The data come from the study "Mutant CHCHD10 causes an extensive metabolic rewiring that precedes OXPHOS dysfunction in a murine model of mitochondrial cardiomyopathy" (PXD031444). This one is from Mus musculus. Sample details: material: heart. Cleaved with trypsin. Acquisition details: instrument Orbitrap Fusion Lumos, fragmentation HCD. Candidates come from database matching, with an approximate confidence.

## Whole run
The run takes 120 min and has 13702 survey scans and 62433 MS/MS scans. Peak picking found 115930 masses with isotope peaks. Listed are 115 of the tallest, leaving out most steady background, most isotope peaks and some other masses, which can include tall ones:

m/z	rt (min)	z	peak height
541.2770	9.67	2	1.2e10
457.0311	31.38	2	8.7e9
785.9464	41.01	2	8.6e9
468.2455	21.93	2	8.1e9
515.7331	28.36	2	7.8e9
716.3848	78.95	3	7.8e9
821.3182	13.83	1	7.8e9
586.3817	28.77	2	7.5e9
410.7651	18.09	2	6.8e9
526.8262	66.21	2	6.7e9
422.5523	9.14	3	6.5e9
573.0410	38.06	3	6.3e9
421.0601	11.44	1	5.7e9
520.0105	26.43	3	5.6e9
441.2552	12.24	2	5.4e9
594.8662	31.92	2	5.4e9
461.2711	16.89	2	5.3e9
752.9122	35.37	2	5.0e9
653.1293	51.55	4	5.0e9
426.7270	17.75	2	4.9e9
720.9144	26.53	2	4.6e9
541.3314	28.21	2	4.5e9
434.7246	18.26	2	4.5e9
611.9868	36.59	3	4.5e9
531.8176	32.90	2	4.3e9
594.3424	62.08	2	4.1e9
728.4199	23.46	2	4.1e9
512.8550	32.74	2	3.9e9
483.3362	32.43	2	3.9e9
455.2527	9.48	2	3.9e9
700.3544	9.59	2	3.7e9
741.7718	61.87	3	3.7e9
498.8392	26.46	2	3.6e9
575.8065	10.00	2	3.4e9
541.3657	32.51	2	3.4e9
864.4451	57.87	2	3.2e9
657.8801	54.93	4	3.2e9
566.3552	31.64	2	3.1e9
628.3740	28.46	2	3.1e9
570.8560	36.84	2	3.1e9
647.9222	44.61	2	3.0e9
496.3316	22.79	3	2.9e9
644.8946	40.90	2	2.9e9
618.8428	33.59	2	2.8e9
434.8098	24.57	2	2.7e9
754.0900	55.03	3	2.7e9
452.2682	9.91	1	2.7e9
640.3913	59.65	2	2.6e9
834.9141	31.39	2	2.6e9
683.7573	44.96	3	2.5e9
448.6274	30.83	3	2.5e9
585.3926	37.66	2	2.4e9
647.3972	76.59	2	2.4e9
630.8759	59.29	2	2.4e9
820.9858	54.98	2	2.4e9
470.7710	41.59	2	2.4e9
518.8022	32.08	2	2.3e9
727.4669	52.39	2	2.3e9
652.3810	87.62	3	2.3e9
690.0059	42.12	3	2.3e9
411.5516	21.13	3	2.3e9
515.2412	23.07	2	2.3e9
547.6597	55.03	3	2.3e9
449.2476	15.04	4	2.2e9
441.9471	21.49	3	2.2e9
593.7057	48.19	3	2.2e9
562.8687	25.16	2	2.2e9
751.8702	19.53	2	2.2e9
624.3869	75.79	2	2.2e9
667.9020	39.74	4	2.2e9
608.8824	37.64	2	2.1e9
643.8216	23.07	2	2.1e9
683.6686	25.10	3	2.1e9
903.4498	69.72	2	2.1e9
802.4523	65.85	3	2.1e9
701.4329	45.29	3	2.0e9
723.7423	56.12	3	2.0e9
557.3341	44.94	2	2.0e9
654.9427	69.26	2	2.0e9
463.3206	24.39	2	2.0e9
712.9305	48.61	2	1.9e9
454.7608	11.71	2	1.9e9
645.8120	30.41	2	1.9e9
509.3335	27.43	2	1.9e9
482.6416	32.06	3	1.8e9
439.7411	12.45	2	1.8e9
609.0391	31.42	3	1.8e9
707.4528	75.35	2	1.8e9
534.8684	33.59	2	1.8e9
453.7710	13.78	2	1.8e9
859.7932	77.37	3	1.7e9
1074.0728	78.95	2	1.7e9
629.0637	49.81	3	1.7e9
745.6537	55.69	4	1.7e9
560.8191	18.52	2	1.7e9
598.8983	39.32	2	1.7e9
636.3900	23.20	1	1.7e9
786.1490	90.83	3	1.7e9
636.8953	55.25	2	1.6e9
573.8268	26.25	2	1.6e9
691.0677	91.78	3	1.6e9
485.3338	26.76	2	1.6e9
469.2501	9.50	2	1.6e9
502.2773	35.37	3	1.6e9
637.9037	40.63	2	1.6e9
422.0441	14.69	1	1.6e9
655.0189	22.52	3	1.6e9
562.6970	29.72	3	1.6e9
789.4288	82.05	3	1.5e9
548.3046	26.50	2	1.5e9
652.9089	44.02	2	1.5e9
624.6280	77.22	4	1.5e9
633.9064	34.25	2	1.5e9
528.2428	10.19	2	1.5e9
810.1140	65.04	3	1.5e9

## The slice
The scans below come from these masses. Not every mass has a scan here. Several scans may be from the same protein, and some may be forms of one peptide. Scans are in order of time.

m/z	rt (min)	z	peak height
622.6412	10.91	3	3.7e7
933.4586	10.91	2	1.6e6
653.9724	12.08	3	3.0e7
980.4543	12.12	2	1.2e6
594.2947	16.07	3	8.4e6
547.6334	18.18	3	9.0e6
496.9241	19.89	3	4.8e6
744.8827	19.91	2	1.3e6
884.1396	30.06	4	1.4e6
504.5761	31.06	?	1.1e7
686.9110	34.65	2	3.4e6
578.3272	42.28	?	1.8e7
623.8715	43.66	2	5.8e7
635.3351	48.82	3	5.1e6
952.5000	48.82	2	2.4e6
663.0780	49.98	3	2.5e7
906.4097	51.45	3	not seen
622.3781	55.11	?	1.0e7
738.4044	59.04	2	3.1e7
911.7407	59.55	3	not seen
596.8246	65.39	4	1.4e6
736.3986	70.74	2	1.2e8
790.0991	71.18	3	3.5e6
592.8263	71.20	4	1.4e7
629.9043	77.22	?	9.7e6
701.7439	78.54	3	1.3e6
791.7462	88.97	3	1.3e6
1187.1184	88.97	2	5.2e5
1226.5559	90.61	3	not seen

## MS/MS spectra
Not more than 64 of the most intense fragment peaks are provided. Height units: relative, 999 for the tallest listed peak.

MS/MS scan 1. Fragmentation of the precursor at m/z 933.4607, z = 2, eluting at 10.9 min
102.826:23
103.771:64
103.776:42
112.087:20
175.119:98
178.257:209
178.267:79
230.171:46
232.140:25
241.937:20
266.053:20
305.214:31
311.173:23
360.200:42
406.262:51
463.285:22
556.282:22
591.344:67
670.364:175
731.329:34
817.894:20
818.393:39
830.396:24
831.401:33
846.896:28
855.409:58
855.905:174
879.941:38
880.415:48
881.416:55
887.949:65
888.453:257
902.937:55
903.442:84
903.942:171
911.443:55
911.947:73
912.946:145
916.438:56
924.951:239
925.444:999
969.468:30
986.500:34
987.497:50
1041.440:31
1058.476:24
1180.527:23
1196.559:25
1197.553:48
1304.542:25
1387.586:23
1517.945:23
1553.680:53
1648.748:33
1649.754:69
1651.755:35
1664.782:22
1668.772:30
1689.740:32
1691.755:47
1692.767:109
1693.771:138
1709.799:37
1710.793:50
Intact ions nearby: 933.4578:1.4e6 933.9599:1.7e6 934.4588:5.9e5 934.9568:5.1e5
Fragment assignments: 924.951 is precursor-NH3^2 | 670.364 is y6 | 175.119 is y1 | 591.344 is b3 | 406.262 is b1 | 880.415 is b5 | 360.200 is y3 | 818.393 is b11^2 13C | 986.500 is y8 | 305.214 is intact tag | 969.468 is y8-NH3 | 1196.559 is b7 | 232.140 is y2 | 463.285 is b2 | 556.282 is y5-NH3 | 112.087 is imm. R-NH3 | 817.894 is b11^2
What it could be:
1. [+304.2071]-TGQC[+57.0215]EC[+57.0215]RPNVQGR (near certain)

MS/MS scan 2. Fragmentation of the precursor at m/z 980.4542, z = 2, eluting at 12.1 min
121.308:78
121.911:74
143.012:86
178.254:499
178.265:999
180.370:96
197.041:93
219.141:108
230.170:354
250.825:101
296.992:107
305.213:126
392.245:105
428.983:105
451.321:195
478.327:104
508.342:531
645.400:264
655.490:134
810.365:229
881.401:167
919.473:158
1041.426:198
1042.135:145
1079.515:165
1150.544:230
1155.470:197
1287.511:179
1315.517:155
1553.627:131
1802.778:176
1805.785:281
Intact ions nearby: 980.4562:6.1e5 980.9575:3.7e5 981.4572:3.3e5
Fragment assignments: 508.342 is y2 | 645.400 is y3 | 1150.544 is y7 | 810.365 is b4 | 1041.426 is b6 | 1155.470 is b7 | 451.321 is y1 | 1287.511 is a8 | 881.401 is b5 | 1079.515 is y6 | 919.473 is y5 | 1315.517 is b8 | 305.213 is intact tag | 392.245 is b1
What it could be:
1. [+304.2071]-SEC[+57.0215]EAC[+57.0215]NC[+57.0215]HGK[+304.2071] (near certain)

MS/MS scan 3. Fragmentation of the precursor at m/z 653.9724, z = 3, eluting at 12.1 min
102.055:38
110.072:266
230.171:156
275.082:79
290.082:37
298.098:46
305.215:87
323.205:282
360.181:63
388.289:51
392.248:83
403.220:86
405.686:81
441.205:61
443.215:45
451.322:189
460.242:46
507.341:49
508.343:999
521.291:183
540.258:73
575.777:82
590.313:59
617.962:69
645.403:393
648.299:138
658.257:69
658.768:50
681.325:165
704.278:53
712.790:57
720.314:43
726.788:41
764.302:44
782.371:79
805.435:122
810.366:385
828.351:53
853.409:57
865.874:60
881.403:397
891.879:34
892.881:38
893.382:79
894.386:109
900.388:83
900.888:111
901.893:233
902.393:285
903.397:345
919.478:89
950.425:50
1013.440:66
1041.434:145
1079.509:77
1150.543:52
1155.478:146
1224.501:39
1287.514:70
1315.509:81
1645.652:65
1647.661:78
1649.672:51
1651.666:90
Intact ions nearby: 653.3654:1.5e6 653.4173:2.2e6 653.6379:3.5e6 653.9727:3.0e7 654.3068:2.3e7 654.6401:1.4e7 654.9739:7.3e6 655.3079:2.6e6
Same neutral mass as scan 2, in a different charge state and at about the same time. The peaks in common include scan 2's b7, b8, y1, y2, y3, y5, y6 and y7.
Fragment assignments: 508.343 is y2 | 881.403 is b5 | 645.403 is y3 | 810.366 is b4 | 323.205 is y3^2 | 110.072 is imm. H | 451.322 is y1 | 521.291 is b2 | 681.325 is b3 | 1155.478 is b7 | 1041.434 is b6 | 648.299 is precursor-NH3^3 | 805.435 is y4 | 919.478 is y5 | 305.215 is intact tag | 403.220 is y4^2 | 392.248 is b1 | 575.777 is y7^2 | 1315.509 is b8 | 782.371 is a4 | 275.082 is internal C[+57.0215]N | 1079.509 is y6 | 540.258 is y6^2 | 1287.514 is a8 | 1013.440 is a6 | 853.409 is a5 | 1150.543 is y7 | 298.098 is internal C[+57.0215]H | 460.242 is y5^2 | 720.314 is y9^2 | 726.788 is b9^2 | 102.055 is imm. E | 290.082 is internal EC[+57.0215]
What it could be:
1. [+304.2071]-SEC[+57.0215]EAC[+57.0215]NC[+57.0215]HGK[+304.2071] (near certain)

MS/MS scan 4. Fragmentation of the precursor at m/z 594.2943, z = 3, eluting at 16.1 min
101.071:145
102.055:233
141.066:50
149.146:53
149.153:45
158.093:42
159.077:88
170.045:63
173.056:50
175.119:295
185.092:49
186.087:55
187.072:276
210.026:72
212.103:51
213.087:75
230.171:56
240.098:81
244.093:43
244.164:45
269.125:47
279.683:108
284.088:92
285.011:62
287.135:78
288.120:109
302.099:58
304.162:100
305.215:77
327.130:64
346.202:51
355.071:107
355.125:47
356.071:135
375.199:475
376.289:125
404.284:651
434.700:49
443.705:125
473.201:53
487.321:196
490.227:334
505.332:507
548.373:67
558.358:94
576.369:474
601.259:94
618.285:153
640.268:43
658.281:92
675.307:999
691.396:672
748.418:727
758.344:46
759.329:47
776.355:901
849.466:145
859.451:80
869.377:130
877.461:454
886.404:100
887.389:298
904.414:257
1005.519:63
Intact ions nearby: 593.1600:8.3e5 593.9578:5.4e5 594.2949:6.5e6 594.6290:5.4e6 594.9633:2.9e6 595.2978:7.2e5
Fragment assignments: 675.307 is y6 | 776.355 is y7 | 748.418 is b5 | 691.396 is b4 | 404.284 is b1 | 505.332 is b2 | 375.199 is y3 | 576.369 is b3 | 877.461 is b6 | 490.227 is y4 | 887.389 is y8-NH3 | 175.119 is y1 | 187.072 is internal AD | 904.414 is y8 | 102.055 is imm. E | 487.321 is b2-H2O | 618.285 is y5 | 849.466 is a6 | 101.071 is imm. Q | 443.705 is y8-H2O^2 | 376.289 is a1 | 288.120 is internal TAD | 304.162 is y2 | 886.404 is y8-H2O | 558.358 is b3-H2O | 601.259 is y5-NH3 | 658.281 is y6-NH3 | 284.088 is internal DGE-H2O | 159.077 is internal TG | 859.451 is b6-H2O | 287.135 is y2-NH3 | 305.215 is intact tag | 548.373 is a3 | 1005.519 is b7 | 302.099 is internal DGE | 186.087 is internal GQ | 473.201 is y4-NH3 | 173.056 is internal DG | 141.066 is internal TG-H2O | 759.329 is y7-NH3 | 758.344 is y7-H2O | 244.093 is internal QD | 158.093 is y1-NH3
What it could be:
1. [+304.2071]-VTADGEQTGQDAER (near certain)

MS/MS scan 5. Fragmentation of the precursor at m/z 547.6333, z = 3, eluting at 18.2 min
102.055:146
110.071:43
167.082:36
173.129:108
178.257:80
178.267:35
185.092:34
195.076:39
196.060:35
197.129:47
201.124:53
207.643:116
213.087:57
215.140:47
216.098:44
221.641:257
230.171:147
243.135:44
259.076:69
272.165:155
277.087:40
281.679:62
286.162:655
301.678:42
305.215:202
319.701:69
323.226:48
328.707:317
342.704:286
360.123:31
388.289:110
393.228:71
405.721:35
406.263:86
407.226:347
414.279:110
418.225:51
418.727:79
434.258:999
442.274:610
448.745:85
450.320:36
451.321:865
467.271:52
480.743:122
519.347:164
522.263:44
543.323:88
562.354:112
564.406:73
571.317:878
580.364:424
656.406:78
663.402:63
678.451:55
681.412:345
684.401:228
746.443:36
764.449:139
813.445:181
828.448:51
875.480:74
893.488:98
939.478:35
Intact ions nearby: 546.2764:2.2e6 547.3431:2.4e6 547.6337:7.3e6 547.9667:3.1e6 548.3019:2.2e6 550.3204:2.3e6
Fragment assignments: 571.317 is b2 | 451.321 is y1 | 286.162 is b2^2 | 442.274 is b1 | 580.364 is y2 | 407.226 is b4^2 | 681.412 is y3 | 342.704 is b3^2 | 221.641 is b1^2 | 684.401 is b3 | 305.215 is intact tag | 813.445 is b4 | 102.055 is imm. E | 764.449 is y4-CH4SO | 480.743 is b5^2 | 562.354 is y2-H2O | 414.279 is a1 | 893.488 is y5-CH4SO | 543.323 is a2 | 656.406 is a3 | 259.076 is internal EM[+15.9949]-H2O | 663.402 is y3-H2O | 281.679 is y2-H2O^2 | 828.448 is y4 | 215.140 is internal EI-CO | 522.263 is b6-H2O^2 | 243.135 is internal EI | 110.071 is imm. H | 277.087 is internal EM[+15.9949] | 939.478 is y5-H2O | 405.721 is y4-H2O^2
What it could be:
1. [+304.2071]-HEIEM[+15.9949]TEK[+304.2071] (near certain)

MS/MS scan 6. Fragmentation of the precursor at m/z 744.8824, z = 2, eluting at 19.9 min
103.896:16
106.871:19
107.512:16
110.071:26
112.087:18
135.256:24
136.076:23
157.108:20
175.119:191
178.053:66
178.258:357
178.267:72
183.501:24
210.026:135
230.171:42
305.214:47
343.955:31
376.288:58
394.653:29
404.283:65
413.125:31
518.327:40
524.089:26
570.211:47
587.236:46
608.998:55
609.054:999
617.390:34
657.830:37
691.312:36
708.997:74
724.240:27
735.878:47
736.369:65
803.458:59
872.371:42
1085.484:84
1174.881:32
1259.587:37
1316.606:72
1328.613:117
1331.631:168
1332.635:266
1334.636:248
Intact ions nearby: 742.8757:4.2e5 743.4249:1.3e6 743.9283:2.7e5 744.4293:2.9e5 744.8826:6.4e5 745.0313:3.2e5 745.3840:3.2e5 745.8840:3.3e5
Fragment assignments: 175.119 is y1 | 1085.484 is y9 | 404.283 is b1 | 736.369 is precursor-NH3^2 | 803.458 is b5 | 376.288 is a1 | 305.214 is intact tag | 570.211 is y4-NH3 | 735.878 is precursor-H2O^2 | 587.236 is y4 | 872.371 is y7 | 518.327 is b2 | 657.830 is b9^2 | 617.390 is b3 | 413.125 is internal HC[+57.0215]D | 110.071 is imm. H | 157.108 is y1-H2O | 112.087 is imm. R-NH3
What it could be:
1. [+304.2071]-VNVEGVHC[+57.0215]DR (near certain)

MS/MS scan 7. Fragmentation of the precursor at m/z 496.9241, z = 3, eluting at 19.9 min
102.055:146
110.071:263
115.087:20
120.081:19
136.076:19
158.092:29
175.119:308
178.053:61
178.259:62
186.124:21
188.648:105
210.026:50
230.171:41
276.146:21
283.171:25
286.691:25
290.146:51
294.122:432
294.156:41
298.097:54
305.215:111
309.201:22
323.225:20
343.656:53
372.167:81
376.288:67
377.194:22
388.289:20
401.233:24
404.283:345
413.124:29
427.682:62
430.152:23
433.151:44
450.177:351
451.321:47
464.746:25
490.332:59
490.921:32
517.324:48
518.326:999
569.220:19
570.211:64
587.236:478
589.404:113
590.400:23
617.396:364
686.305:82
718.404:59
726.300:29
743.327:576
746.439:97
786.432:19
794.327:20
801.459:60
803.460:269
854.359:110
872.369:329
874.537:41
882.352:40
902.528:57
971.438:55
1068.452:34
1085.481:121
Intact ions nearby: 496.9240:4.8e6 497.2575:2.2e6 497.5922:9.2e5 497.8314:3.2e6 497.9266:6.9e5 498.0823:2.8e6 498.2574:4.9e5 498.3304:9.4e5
The same neutral mass as scan 6, at another charge and at about the same time. Shared peaks include scan 6's b1, b2, b3, b5, y1, y4, y7 and y9.
Fragment assignments: 518.326 is b2 | 743.327 is y6 | 587.236 is y4 | 294.122 is y4^2 | 617.396 is b3 | 450.177 is y3 | 404.283 is b1 | 872.369 is y7 | 175.119 is y1 | 803.460 is b5 | 110.071 is imm. H | 102.055 is imm. E | 1085.481 is y9 | 589.404 is a3 | 305.215 is intact tag | 854.359 is y7-H2O | 746.439 is b4 | 686.305 is y5 | 372.167 is y6^2 | 376.288 is a1 | 570.211 is y4-NH3 | 427.682 is y7-H2O^2 | 490.332 is a2 | 902.528 is b6 | 971.438 is y8 | 298.097 is internal HC[+57.0215] | 343.656 is y5^2 | 290.146 is y2 | 433.151 is y3-NH3 | 294.156 is internal GVH | 874.537 is a6 | 1068.452 is y9-NH3 | 490.921 is precursor-H2O^3 | 413.124 is internal HC[+57.0215]D | 158.092 is y1-NH3 | 726.300 is y6-NH3 | 786.432 is b5-NH3 | 569.220 is y4-H2O
What it could be:
1. [+304.2071]-VNVEGVHC[+57.0215]DR (near certain)

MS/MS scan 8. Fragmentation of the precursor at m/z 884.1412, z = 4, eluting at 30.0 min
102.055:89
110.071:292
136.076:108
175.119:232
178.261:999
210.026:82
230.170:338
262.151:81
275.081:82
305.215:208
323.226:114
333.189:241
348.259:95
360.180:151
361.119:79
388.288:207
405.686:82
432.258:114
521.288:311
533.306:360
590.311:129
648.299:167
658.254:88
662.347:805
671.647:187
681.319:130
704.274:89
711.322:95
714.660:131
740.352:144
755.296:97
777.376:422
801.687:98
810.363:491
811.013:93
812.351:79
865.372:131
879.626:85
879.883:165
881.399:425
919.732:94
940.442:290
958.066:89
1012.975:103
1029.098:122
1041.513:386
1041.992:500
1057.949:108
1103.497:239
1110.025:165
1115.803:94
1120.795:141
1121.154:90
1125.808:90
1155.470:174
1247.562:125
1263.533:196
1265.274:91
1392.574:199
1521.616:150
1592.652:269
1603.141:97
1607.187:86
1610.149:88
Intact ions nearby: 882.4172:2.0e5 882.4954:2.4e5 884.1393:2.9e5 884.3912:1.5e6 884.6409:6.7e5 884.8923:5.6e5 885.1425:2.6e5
Compared with scan 3, this peptide measures about 1573.64 Da heavier. The peaks in common include that scan's b2, b3, b4, b5 and b7. Shifted by that mass, divided by the ion's charge: scan 3's y3^2 to 1110.025 (y16^2 here).
Fragment assignments: 662.347 is y6 | 810.363 is b4 | 881.399 is b5 | 777.376 is y7 | 533.306 is y5 | 521.288 is b2 | 110.071 is imm. H | 940.442 is y8 | 1592.652 is y13 | 333.189 is y3 | 1103.497 is y9 | 175.119 is y1 | 305.215 is intact tag | 1392.574 is y11 | 1263.533 is y10 | 671.647 is b12^3 | 1155.470 is b7 | 879.883 is precursor-NH3^4 | 1110.025 is y16^2 | 1521.616 is y12 | 740.352 is y16^3 | 865.372 is b16^3 | 714.660 is b13^3 | 681.319 is b3 | 432.258 is y4 | 136.076 is imm. Y | 1012.975 is y14^2 | 755.296 is b10^2 | 919.732 is b17^3 | 811.013 is b15^3 | 102.055 is imm. E | 958.066 is b18^3 | 879.626 is precursor-H2O^4 | 275.081 is internal C[+57.0215]N | 262.151 is y2 | 361.119 is internal C[+57.0215]EA
What it could be:
1. [+304.2071]-SEC[+57.0215]EAC[+57.0215]NC[+57.0215]HGK[+304.2071]AEEC[+57.0215]YYDETVASR (near certain)

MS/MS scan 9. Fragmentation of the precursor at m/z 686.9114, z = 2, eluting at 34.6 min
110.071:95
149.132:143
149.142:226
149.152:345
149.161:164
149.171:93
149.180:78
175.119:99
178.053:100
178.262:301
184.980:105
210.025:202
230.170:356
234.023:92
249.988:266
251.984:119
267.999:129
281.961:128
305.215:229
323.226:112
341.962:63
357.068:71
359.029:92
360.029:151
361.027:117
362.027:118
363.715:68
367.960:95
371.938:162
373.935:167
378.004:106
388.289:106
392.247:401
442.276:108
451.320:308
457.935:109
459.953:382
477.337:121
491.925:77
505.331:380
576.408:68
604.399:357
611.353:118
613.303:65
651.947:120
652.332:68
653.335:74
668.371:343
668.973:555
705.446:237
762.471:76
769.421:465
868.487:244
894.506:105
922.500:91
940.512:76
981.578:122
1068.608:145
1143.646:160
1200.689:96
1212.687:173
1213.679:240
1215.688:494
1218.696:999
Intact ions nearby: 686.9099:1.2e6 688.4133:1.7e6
Fragment assignments: 769.421 is y4 | 392.247 is b1 | 505.331 is b2 | 604.399 is b3 | 668.371 is y3 | 451.320 is y1 | 868.487 is y5 | 705.446 is b4 | 305.215 is intact tag | 981.578 is y6 | 477.337 is a2 | 611.353 is y2 | 894.506 is a6 | 922.500 is b6 | 762.471 is b5 | 576.408 is a3
What it could be:
1. [+304.2071]-SIVTGC[+57.0215]K[+304.2071] (near certain)

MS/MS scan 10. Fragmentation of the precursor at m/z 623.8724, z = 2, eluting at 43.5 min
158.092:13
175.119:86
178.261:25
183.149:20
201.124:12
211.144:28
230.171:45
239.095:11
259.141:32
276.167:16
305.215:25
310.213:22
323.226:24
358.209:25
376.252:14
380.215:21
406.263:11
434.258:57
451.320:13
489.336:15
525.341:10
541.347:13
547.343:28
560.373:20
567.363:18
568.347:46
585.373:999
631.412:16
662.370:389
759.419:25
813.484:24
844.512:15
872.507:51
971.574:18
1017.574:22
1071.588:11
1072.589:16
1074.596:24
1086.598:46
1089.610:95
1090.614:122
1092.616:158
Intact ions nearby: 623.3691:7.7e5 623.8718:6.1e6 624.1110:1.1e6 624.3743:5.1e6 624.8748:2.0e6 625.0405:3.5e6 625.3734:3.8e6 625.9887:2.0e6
Fragment assignments: 585.373 is y5 | 662.370 is b3 | 175.119 is y1 | 434.258 is b1 | 872.507 is b5 | 568.347 is y5-NH3 | 259.141 is y2-NH3 | 547.343 is b2 | 211.144 is internal PI | 305.215 is intact tag | 358.209 is y3-NH3 | 759.419 is b4 | 813.484 is y7 | 310.213 is internal PIV | 183.149 is internal PI-CO | 971.574 is b6 | 567.363 is y5-H2O | 276.167 is y2 | 844.512 is a5 | 158.092 is y1-NH3 | 201.124 is internal VT | 406.263 is a1
What it could be:
1. [+304.2071]-EIDPIVTR (near certain)

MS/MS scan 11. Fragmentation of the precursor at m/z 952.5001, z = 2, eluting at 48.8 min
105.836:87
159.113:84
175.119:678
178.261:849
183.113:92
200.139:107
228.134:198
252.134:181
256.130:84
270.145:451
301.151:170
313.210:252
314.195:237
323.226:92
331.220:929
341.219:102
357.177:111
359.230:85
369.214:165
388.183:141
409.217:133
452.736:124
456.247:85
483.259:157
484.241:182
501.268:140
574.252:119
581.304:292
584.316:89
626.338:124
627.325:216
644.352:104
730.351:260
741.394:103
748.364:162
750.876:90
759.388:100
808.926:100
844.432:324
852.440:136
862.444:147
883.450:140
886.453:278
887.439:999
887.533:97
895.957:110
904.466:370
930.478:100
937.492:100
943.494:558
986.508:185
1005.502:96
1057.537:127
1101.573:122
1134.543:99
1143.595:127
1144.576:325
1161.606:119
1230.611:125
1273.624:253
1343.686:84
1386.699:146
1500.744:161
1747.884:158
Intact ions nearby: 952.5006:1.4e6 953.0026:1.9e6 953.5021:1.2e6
Fragment assignments: 887.439 is y7-NH3 | 331.220 is y2 | 175.119 is y1 | 943.494 is precursor-H2O^2 | 270.145 is b3-H2O | 904.466 is y7 | 1144.576 is y10-NH3 | 581.304 is y10^2 | 886.453 is y7-H2O | 730.351 is internal PYPTDR | 1273.624 is y11-NH3 | 313.210 is y2-H2O | 314.195 is y2-NH3 | 627.325 is y5-NH3 | 228.134 is internal NL | 986.508 is y8-NH3 | 484.241 is b5-NH3 | 301.151 is internal SVN | 369.214 is b4-H2O | 1500.744 is y13-NH3 | 483.259 is b5-H2O | 1386.699 is y12-NH3 | 388.183 is internal SSVN | 883.450 is b9-H2O | 501.268 is b5 | 852.440 is y15^2 | 1057.537 is y9-NH3 | 1143.595 is y10-H2O | 626.338 is y5-H2O | 574.252 is internal PYPTD | 1161.606 is y10 | 357.177 is internal NLE | 895.957 is y16^2 | 200.139 is internal NL-CO | 644.352 is y5 | 759.388 is y13^2 | 808.926 is y14^2 | 183.113 is b2-H2O | 750.876 is y13-NH3^2 | 456.247 is internal VNLE
What it could be:
1. LSSVNLESAVPYPTDRR (near certain)

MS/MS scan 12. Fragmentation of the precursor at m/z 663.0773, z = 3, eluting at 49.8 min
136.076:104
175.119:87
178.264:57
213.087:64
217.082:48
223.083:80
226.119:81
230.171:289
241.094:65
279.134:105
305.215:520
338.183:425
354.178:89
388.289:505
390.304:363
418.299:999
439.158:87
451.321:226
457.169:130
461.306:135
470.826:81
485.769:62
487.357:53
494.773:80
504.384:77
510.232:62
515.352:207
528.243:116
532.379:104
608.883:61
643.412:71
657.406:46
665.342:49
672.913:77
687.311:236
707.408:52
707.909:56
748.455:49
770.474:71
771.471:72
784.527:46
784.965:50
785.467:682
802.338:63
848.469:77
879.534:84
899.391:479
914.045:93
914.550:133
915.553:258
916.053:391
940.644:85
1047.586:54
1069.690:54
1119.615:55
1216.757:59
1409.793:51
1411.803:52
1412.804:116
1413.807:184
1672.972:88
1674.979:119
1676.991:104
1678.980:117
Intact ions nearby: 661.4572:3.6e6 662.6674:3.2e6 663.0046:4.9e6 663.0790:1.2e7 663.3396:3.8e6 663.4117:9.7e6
Fragment assignments: 418.299 is b1 | 785.467 is y8^2 | 305.215 is intact tag | 390.304 is a1 | 687.311 is internal PQQFEG | 451.321 is y1 | 515.352 is b2 | 354.178 is internal PQQ | 940.644 is y3 | 470.826 is y3^2 | 672.913 is y6^2 | 771.471 is b4 | 643.412 is b3 | 608.883 is y5^2 | 1216.757 is y5 | 1047.586 is b6 | 1069.690 is y4 | 487.357 is a2 | 657.406 is precursor-NH3^3
What it could be:
1. [+304.2071]-LPQQFEGK[+304.2071]K[+304.2071] (near certain)

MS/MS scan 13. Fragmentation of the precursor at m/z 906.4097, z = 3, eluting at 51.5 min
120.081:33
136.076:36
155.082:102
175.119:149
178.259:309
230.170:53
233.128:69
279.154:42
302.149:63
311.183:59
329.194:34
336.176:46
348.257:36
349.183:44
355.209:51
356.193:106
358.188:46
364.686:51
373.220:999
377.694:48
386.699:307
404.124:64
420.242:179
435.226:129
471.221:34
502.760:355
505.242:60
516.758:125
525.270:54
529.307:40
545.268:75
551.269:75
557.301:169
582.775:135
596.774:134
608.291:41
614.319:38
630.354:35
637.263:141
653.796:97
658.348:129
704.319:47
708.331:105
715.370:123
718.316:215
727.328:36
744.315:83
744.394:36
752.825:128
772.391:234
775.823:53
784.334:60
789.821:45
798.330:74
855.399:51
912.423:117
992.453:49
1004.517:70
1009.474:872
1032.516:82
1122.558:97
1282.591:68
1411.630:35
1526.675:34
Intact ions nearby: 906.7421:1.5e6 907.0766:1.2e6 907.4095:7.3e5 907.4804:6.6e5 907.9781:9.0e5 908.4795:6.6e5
Fragment assignments: 373.220 is y3 | 1009.474 is y9 | 386.699 is b5^2 | 772.391 is b5 | 718.316 is b10^2 | 420.242 is b1 | 557.301 is b2 | 175.119 is y1 | 637.263 is internal PGFYGD | 596.774 is b8^2 | 658.348 is b3 | 435.226 is b6^2 | 516.758 is b7^2 | 715.370 is b4 | 912.423 is y8 | 356.193 is y3-NH3 | 708.331 is y6 | 155.082 is internal GP | 1122.558 is y10 | 653.796 is b9^2 | 1032.516 is b7 | 545.268 is y5 | 798.330 is b11^2 | 1004.517 is a7 | 1282.591 is y11 | 404.124 is internal C[+57.0215]NE | 302.149 is internal PGF | 505.242 is y9^2 | 355.209 is y3-H2O | 855.399 is y7 | 992.453 is y9-NH3 | 377.694 is b5-H2O^2 | 358.188 is b4^2 | 789.821 is b11-NH3^2 | 349.183 is b4-H2O^2 | 279.154 is b2^2 | 529.307 is a2 | 136.076 is imm. Y | 744.394 is a5 | 1411.630 is y12 | 630.354 is a3 | 471.221 is y4-NH3 | 120.081 is imm. F
What it could be:
1. [+304.2071]-DHTGGPYC[+57.0215]NEC[+57.0215]LPGFYGDPTR (near certain)

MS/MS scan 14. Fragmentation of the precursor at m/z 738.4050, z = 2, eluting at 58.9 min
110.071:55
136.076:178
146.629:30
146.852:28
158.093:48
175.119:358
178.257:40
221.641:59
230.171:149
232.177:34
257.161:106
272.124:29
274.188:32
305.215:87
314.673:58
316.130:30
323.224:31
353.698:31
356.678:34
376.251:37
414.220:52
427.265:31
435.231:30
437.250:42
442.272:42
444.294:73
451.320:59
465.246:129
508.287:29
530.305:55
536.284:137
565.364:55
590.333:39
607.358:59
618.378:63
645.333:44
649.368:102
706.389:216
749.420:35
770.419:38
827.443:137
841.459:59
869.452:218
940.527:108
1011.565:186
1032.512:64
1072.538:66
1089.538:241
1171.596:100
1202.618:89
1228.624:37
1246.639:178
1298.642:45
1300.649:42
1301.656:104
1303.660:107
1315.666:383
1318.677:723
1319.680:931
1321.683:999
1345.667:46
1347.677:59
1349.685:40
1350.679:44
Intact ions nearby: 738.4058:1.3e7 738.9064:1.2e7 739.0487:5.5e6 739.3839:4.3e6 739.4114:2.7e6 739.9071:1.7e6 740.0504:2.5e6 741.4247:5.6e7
Fragment assignments: 175.119 is y1 | 1089.538 is b7 | 869.452 is b5 | 706.389 is b4 | 1011.565 is y9 | 136.076 is imm. Y | 827.443 is y7 | 536.284 is b2 | 465.246 is b1 | 940.527 is y8 | 257.161 is y2-NH3 | 649.368 is b3 | 1202.618 is b8 | 305.215 is intact tag | 444.294 is y4 | 1032.512 is b6 | 607.358 is y5 | 841.459 is a5 | 414.220 is y7^2 | 158.093 is y1-NH3 | 437.250 is a1 | 590.333 is y5-NH3 | 770.419 is y6 | 274.188 is y2 | 427.265 is y4-NH3 | 508.287 is a2
What it could be:
1. [+304.2071]-C[+57.0215]ALGYYGIVR (near certain)

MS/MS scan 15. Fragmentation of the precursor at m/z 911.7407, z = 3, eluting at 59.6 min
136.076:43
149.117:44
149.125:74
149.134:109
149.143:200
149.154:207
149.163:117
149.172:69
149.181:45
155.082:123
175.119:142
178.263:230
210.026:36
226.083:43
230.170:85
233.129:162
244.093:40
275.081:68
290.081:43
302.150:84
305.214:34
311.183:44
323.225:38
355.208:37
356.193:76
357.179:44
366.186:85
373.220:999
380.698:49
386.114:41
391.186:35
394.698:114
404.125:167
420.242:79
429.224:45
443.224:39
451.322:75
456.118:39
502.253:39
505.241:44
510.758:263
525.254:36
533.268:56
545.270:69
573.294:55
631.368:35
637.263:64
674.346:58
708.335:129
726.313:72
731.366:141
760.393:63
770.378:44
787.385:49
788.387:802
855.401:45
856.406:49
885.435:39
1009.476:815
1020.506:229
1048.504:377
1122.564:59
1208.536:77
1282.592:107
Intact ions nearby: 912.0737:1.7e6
Against scan 13, this peptide measures about 15.99 Da heavier. Shared peaks include scan 13's y3, y5, y6, y7, y9, y9^2, y10 and y11. Moved by the same mass, divided by the ion's charge: that scan's b2 to 573.294, b3 to 674.346, b4 to 731.366, b4^2 to 366.186, b5 to 788.387.
Fragment assignments: 373.220 is y3 | 1009.476 is y9 | 788.387 is b5 | 1048.504 is b7 | 1020.506 is a7 | 404.125 is internal C[+57.0215]NE | 175.119 is y1 | 731.366 is b4 | 708.335 is y6 | 155.082 is internal GP | 394.698 is b5^2 | 1282.592 is y11 | 366.186 is b4^2 | 302.150 is internal PGF | 420.242 is b1 | 1208.536 is b8 | 356.193 is y3-NH3 | 726.313 is b10^2 | 545.270 is y5 | 275.081 is internal C[+57.0215]N | 637.263 is internal PGFYGD | 760.393 is a5 | 1122.564 is y10 | 674.346 is b3 | 573.294 is b2 | 856.406 is y7 13C | 855.401 is y7 | 770.378 is b5-H2O | 505.241 is y9^2 | 357.179 is b4-H2O^2 | 136.076 is imm. Y | 226.083 is internal NE-H2O | 290.081 is internal EC[+57.0215] | 386.114 is internal C[+57.0215]NE-H2O | 244.093 is internal NE | 885.435 is b6 | 443.224 is b6^2 | 355.208 is y3-H2O | 305.214 is intact tag
What it could be:
1. [+304.2071]-DH[+15.9949]TGGPYC[+57.0215]NEC[+57.0215]LPGFYGDPTR (very likely)

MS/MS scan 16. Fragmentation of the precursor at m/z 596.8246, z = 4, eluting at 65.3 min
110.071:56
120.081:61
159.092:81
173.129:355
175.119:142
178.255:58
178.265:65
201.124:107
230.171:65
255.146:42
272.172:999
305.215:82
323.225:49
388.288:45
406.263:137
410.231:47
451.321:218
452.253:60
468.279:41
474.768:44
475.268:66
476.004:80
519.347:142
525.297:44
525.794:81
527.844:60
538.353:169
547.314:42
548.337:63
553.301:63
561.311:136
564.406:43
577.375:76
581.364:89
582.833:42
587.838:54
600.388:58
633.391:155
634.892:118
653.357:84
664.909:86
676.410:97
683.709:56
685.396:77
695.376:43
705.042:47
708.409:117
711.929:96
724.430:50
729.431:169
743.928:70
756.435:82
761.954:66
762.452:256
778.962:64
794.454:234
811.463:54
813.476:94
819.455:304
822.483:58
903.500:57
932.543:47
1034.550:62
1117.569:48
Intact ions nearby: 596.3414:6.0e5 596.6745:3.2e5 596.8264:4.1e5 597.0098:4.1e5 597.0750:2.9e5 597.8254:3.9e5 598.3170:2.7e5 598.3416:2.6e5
Fragment assignments: 272.172 is y2 | 819.455 is b5 | 633.391 is b3 | 519.347 is b2 | 175.119 is y1 | 406.263 is b1 | 653.357 is y8^2 | 756.435 is internal AHK[+304.2071]D | 305.215 is intact tag | 685.396 is internal HK[+304.2071]D | 120.081 is imm. F | 110.071 is imm. H | 587.838 is y7^2 | 932.543 is b6 | 705.042 is b13^3 | 255.146 is y2-NH3
What it could be:
1. [+304.2071]-TLNADLM[+15.9949]MFAHK[+304.2071]DPR (very likely)
2. [+304.2071]-TLNADLMM[+15.9949]FAHK[+304.2071]DPR (long shot)
The site of the modification is ambiguous.

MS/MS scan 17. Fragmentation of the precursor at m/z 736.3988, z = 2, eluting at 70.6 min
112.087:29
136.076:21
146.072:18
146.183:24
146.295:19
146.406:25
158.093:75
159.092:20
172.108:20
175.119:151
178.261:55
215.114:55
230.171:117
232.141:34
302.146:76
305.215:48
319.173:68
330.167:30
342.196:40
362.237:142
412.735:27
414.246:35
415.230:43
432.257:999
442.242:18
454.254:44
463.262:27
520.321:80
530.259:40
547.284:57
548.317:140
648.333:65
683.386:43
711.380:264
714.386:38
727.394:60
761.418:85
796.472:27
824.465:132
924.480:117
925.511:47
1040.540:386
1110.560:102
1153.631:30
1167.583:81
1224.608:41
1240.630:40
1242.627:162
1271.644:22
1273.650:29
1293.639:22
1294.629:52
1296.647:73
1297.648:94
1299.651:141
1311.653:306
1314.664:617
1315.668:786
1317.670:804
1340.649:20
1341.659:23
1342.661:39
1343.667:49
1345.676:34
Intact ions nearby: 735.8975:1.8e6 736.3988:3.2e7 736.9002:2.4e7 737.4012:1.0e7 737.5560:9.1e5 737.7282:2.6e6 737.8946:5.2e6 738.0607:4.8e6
Fragment assignments: 432.257 is y4 | 1040.540 is b6 | 711.380 is b3 | 175.119 is y1 | 362.237 is b1 | 548.317 is b2 | 824.465 is b4 | 924.480 is y8 | 1110.560 is y9 | 761.418 is y7 | 520.321 is a2 | 302.146 is y3-NH3 | 158.093 is y1-NH3 | 319.173 is y3 | 648.333 is y6 | 727.394 is precursor-H2O^2 | 547.284 is y5 | 215.114 is y2-NH3 | 305.215 is intact tag | 925.511 is b5 | 683.386 is a3 | 415.230 is y4-NH3 | 530.259 is y5-NH3 | 414.246 is y4-H2O | 232.141 is y2 | 1153.631 is b7 | 330.167 is internal LTD | 112.087 is imm. R-NH3 | 796.472 is a4 | 136.076 is imm. Y | 159.092 is imm. W
What it could be:
1. [+304.2071]-GWYLTDLSGR (near certain)

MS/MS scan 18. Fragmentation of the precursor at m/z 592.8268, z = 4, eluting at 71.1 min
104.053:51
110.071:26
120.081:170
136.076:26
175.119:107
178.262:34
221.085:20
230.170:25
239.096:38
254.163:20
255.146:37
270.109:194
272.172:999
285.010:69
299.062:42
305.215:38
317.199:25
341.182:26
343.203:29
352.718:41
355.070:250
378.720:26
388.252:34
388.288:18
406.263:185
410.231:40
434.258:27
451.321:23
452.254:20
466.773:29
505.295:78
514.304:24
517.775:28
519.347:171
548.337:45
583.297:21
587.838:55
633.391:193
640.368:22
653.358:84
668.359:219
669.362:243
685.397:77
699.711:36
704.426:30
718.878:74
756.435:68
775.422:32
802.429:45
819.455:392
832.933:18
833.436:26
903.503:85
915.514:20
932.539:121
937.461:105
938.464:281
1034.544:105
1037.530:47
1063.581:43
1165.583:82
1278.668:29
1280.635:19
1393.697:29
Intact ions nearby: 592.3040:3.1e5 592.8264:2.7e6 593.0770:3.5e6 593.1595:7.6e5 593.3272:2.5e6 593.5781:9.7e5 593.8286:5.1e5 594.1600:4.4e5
Against scan 16, this peptide measures about 15.99 Da lighter. Recurring here: that scan's b2, b3, b5, b6, y1, y2, y7^2 and y8^2. Moved by the same mass, divided by the ion's charge: that scan's b13^3 to 699.711.
Fragment assignments: 272.172 is y2 | 819.455 is b5 | 633.391 is b3 | 406.263 is b1 | 519.347 is b2 | 120.081 is imm. F | 932.539 is b6 | 175.119 is y1 | 653.358 is y8^2 | 505.295 is y6-H2O^2 | 685.397 is internal HK[+304.2071]D | 718.878 is y9^2 | 756.435 is internal AHK[+304.2071]D | 587.838 is y7^2 | 104.053 is imm. M | 548.337 is internal K[+304.2071]D | 802.429 is b5-NH3 | 1063.581 is b7 | 305.215 is intact tag | 255.146 is y2-NH3 | 699.711 is b13^3 | 775.422 is y10^2 | 704.426 is b4 | 343.203 is y6^3 | 833.436 is y11^2 13C | 110.071 is imm. H | 514.304 is y6^2 | 254.163 is y2-H2O | 915.514 is b6-NH3 | 832.933 is y11^2
What it could be:
1. [+304.2071]-TLNADLMMFAHK[+304.2071]DPR (near certain)

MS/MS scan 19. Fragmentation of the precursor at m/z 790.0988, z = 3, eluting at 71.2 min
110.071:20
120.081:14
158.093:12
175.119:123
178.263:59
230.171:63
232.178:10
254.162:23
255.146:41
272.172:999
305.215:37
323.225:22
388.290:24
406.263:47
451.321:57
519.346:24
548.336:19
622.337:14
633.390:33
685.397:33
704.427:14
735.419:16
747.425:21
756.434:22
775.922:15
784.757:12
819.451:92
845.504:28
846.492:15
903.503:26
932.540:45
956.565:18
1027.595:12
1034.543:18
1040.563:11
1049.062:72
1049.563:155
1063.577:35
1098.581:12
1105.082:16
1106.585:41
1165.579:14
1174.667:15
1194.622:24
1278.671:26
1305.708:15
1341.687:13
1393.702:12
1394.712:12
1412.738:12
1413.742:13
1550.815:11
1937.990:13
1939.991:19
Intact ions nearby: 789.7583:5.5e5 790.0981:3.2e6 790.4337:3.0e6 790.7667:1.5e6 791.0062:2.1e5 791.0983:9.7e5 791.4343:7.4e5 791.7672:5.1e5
The same neutral mass as scan 18, at another charge and at about the same time. Shared peaks include that scan's b2, b3, b4, b5, b6, b7, y1 and y2.
Fragment assignments: 272.172 is y2 | 1049.563 is b13^2 13C | 175.119 is y1 | 819.451 is b5 | 1049.062 is b13^2 | 406.263 is b1 | 932.540 is b6 | 255.146 is y2-NH3 | 305.215 is intact tag | 1063.577 is b7 | 633.390 is b3 | 685.397 is internal HK[+304.2071]D | 1194.622 is b8 | 519.346 is b2 | 254.162 is y2-H2O | 756.434 is internal AHK[+304.2071]D | 110.071 is imm. H | 548.336 is internal K[+304.2071]D | 956.565 is y5 | 1305.708 is y8 | 1174.667 is y7 | 704.427 is b4 | 120.081 is imm. F | 1341.687 is b9 | 1413.742 is b10 13C | 158.093 is y1-NH3 | 1394.712 is b10-H2O | 1027.595 is y6 | 1412.738 is b10
What it could be:
1. [+304.2071]-TLNADLMMFAHK[+304.2071]DPR (near certain)

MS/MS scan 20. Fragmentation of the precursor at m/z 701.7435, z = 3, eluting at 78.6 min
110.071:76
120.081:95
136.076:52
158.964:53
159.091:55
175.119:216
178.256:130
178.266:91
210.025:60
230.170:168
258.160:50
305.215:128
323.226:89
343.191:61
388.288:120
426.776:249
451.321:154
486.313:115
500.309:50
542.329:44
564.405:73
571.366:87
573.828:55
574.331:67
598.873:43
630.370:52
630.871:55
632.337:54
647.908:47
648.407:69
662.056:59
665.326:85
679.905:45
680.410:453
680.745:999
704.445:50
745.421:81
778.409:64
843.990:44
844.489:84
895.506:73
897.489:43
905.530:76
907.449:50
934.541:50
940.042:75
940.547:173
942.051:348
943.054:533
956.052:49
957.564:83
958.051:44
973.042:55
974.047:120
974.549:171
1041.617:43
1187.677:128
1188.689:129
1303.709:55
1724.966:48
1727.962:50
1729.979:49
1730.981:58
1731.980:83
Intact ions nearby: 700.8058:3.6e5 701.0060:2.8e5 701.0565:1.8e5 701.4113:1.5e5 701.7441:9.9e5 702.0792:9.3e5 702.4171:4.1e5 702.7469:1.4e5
Fragment assignments: 680.745 is precursor-CH4SO^3 13C | 680.410 is precursor-CH4SO^3 | 426.776 is b2^2 | 175.119 is y1 | 940.547 is y8-NH3 | 1188.689 is y10-CH4SO 13C | 305.215 is intact tag | 1187.677 is y10-CH4SO | 120.081 is imm. F | 844.489 is y7 | 745.421 is y6 | 574.331 is b4^2 13C | 630.871 is b5^2 13C | 573.828 is b4^2 | 632.337 is y5 | 630.370 is b5^2 | 500.309 is b3^2 | 956.052 is b11-H2O^2 | 679.905 is b6^2 | 843.990 is b9^2
What it could be:
1. [+304.2071]-K[+304.2071]DFM[+15.9949]IVLTNLER (near certain)

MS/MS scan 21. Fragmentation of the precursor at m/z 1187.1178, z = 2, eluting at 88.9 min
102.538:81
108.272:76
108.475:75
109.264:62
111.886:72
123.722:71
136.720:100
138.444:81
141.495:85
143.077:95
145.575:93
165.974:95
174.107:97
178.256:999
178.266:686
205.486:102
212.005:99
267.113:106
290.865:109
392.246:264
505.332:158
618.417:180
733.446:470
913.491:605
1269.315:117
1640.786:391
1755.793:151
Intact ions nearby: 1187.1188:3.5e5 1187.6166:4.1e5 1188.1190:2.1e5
Fragment assignments: 913.491 is y8 | 733.446 is b4 | 1640.786 is y14 | 392.246 is b1 | 618.417 is b3 | 505.332 is b2 | 1755.793 is y15
What it could be:
1. [+304.2071]-SLLDGYYWSAPPPYLGNR (very likely)

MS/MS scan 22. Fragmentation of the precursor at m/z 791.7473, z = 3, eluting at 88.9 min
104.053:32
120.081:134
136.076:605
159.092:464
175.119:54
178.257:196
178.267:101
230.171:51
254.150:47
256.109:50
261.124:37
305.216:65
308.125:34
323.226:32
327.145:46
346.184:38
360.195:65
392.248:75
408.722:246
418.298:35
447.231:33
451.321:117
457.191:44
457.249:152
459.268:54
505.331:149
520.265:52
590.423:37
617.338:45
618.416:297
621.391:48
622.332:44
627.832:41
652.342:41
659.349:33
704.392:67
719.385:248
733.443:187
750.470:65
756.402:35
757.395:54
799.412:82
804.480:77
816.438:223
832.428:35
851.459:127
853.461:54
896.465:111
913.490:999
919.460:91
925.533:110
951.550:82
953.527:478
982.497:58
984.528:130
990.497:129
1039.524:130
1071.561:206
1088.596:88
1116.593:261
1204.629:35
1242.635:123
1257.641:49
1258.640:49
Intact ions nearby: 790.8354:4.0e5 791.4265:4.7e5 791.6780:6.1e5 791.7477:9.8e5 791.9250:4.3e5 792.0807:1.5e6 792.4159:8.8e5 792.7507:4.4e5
Same neutral mass as scan 21, in a different charge state and at about the same time. The peaks in common include that scan's b1, b2, b3, b4 and y8.
Fragment assignments: 913.490 is y8 | 136.076 is imm. Y | 953.527 is b6 | 159.092 is imm. W | 618.416 is b3 | 1116.593 is b7 | 719.385 is y6 | 408.722 is y7^2 | 816.438 is y7 | 1071.561 is y10 | 733.443 is b4 | 457.249 is y8^2 | 505.331 is b2 | 984.528 is y9 | 896.465 is y8-NH3 | 925.533 is a6 | 1088.596 is a7 | 799.412 is y7-NH3 | 392.248 is b1 | 360.195 is y6^2 | 305.216 is intact tag | 982.497 is y17-H2O^2 | 175.119 is y1 | 459.268 is y4 | 1258.640 is y11 13C | 1257.641 is y11 | 622.332 is y5 | 346.184 is y3 | 261.124 is internal PY | 590.423 is a3
What it could be:
1. [+304.2071]-SLLDGYYWSAPPPYLGNR (near certain)

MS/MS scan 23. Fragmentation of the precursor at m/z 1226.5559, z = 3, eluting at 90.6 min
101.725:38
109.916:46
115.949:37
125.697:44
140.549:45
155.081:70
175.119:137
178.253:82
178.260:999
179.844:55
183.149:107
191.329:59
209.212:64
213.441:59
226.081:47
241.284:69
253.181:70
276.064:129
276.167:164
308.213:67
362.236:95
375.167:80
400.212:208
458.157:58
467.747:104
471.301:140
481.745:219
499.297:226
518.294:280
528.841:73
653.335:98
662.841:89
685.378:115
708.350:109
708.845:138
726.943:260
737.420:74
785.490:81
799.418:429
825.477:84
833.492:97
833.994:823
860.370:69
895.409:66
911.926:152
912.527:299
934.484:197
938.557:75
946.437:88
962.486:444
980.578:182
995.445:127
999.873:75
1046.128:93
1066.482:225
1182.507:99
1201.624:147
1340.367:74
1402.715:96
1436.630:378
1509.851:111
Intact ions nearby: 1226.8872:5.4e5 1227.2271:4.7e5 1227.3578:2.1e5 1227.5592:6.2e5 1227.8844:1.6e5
Fragment assignments: 962.486 is b5 | 799.418 is b4 | 1436.630 is y13 | 518.294 is y4 | 499.297 is b2 | 1066.482 is y9 | 481.745 is b5^2 | 400.212 is b4^2 | 934.484 is a5 | 276.167 is y2 | 471.301 is a2 | 708.845 is b9-NH3^2 | 175.119 is y1 | 995.445 is y8 | 685.378 is b3 | 708.350 is b9-H2O^2 | 362.236 is b1 | 375.167 is internal NYP
What it could be:
1. [+304.2071]-GHWNYPLC[+57.0215]TLC[+57.0215]DC[+57.0215]FLPGTDATTC[+57.0215]DLETR (very likely)

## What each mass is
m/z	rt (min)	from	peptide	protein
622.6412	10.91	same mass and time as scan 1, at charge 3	[+304.2071]-TGQC[+57.0215]EC[+57.0215]RPNVQGR	Lama2
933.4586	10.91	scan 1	[+304.2071]-TGQC[+57.0215]EC[+57.0215]RPNVQGR	Lama2
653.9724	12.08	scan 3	[+304.2071]-SEC[+57.0215]EAC[+57.0215]NC[+57.0215]HGK[+304.2071]	Lama2
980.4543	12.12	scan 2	[+304.2071]-SEC[+57.0215]EAC[+57.0215]NC[+57.0215]HGK[+304.2071]	Lama2
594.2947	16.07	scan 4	[+304.2071]-VTADGEQTGQDAER	Lama2
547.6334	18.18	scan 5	[+304.2071]-HEIEM[+15.9949]TEK[+304.2071]	Lama2
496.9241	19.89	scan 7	[+304.2071]-VNVEGVHC[+57.0215]DR	Lama2
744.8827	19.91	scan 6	[+304.2071]-VNVEGVHC[+57.0215]DR	Lama2
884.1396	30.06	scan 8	[+304.2071]-SEC[+57.0215]EAC[+57.0215]NC[+57.0215]HGK[+304.2071]AEEC[+57.0215]YYDETVASR	Lama2
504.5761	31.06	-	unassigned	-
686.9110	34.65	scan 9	[+304.2071]-SIVTGC[+57.0215]K[+304.2071]	Lama2
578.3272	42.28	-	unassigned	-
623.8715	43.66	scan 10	[+304.2071]-EIDPIVTR	Lama2
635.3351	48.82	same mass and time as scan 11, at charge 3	LSSVNLESAVPYPTDRR	Lama2
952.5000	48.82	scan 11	LSSVNLESAVPYPTDRR	Lama2
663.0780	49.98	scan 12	[+304.2071]-LPQQFEGK[+304.2071]K[+304.2071]	Lama2
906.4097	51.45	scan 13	[+304.2071]-DHTGGPYC[+57.0215]NEC[+57.0215]LPGFYGDPTR	Lama2
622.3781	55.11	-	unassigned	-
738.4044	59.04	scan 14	[+304.2071]-C[+57.0215]ALGYYGIVR	Lama2
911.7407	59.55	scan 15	[+304.2071]-DH[+15.9949]TGGPYC[+57.0215]NEC[+57.0215]LPGFYGDPTR	Lama2
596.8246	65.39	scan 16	[+304.2071]-TLNADLM[+15.9949]MFAHK[+304.2071]DPR (site uncertain)	Lama2
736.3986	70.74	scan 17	[+304.2071]-GWYLTDLSGR	Lama2
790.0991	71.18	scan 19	[+304.2071]-TLNADLMMFAHK[+304.2071]DPR	Lama2
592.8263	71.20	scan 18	[+304.2071]-TLNADLMMFAHK[+304.2071]DPR	Lama2
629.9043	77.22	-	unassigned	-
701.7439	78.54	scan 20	[+304.2071]-K[+304.2071]DFM[+15.9949]IVLTNLER	Lama2
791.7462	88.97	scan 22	[+304.2071]-SLLDGYYWSAPPPYLGNR	Lama2
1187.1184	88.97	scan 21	[+304.2071]-SLLDGYYWSAPPPYLGNR	Lama2
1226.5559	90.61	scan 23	[+304.2071]-GHWNYPLC[+57.0215]TLC[+57.0215]DC[+57.0215]FLPGTDATTC[+57.0215]DLETR	Lama2

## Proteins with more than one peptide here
- Scans 1, 2, 3, 4, 5, 6, 7, 8, 9, 10, 11, 12, 13, 14, 15, 16, 17, 18, 19, 20, 21, 22 and 23: 17 peptides of Laminin subunit alpha-2 (Lama2, Q60675). These scans cover residues 246-268, 335-358, 538-547, 573-590, 668-679, 696-712, 774-794, 930-942, 1048-1054, 1092-1119, 1134-1143, 1233-1241, 1298-1305, 1447-1456 and 1653-1666 of its 3118 residues.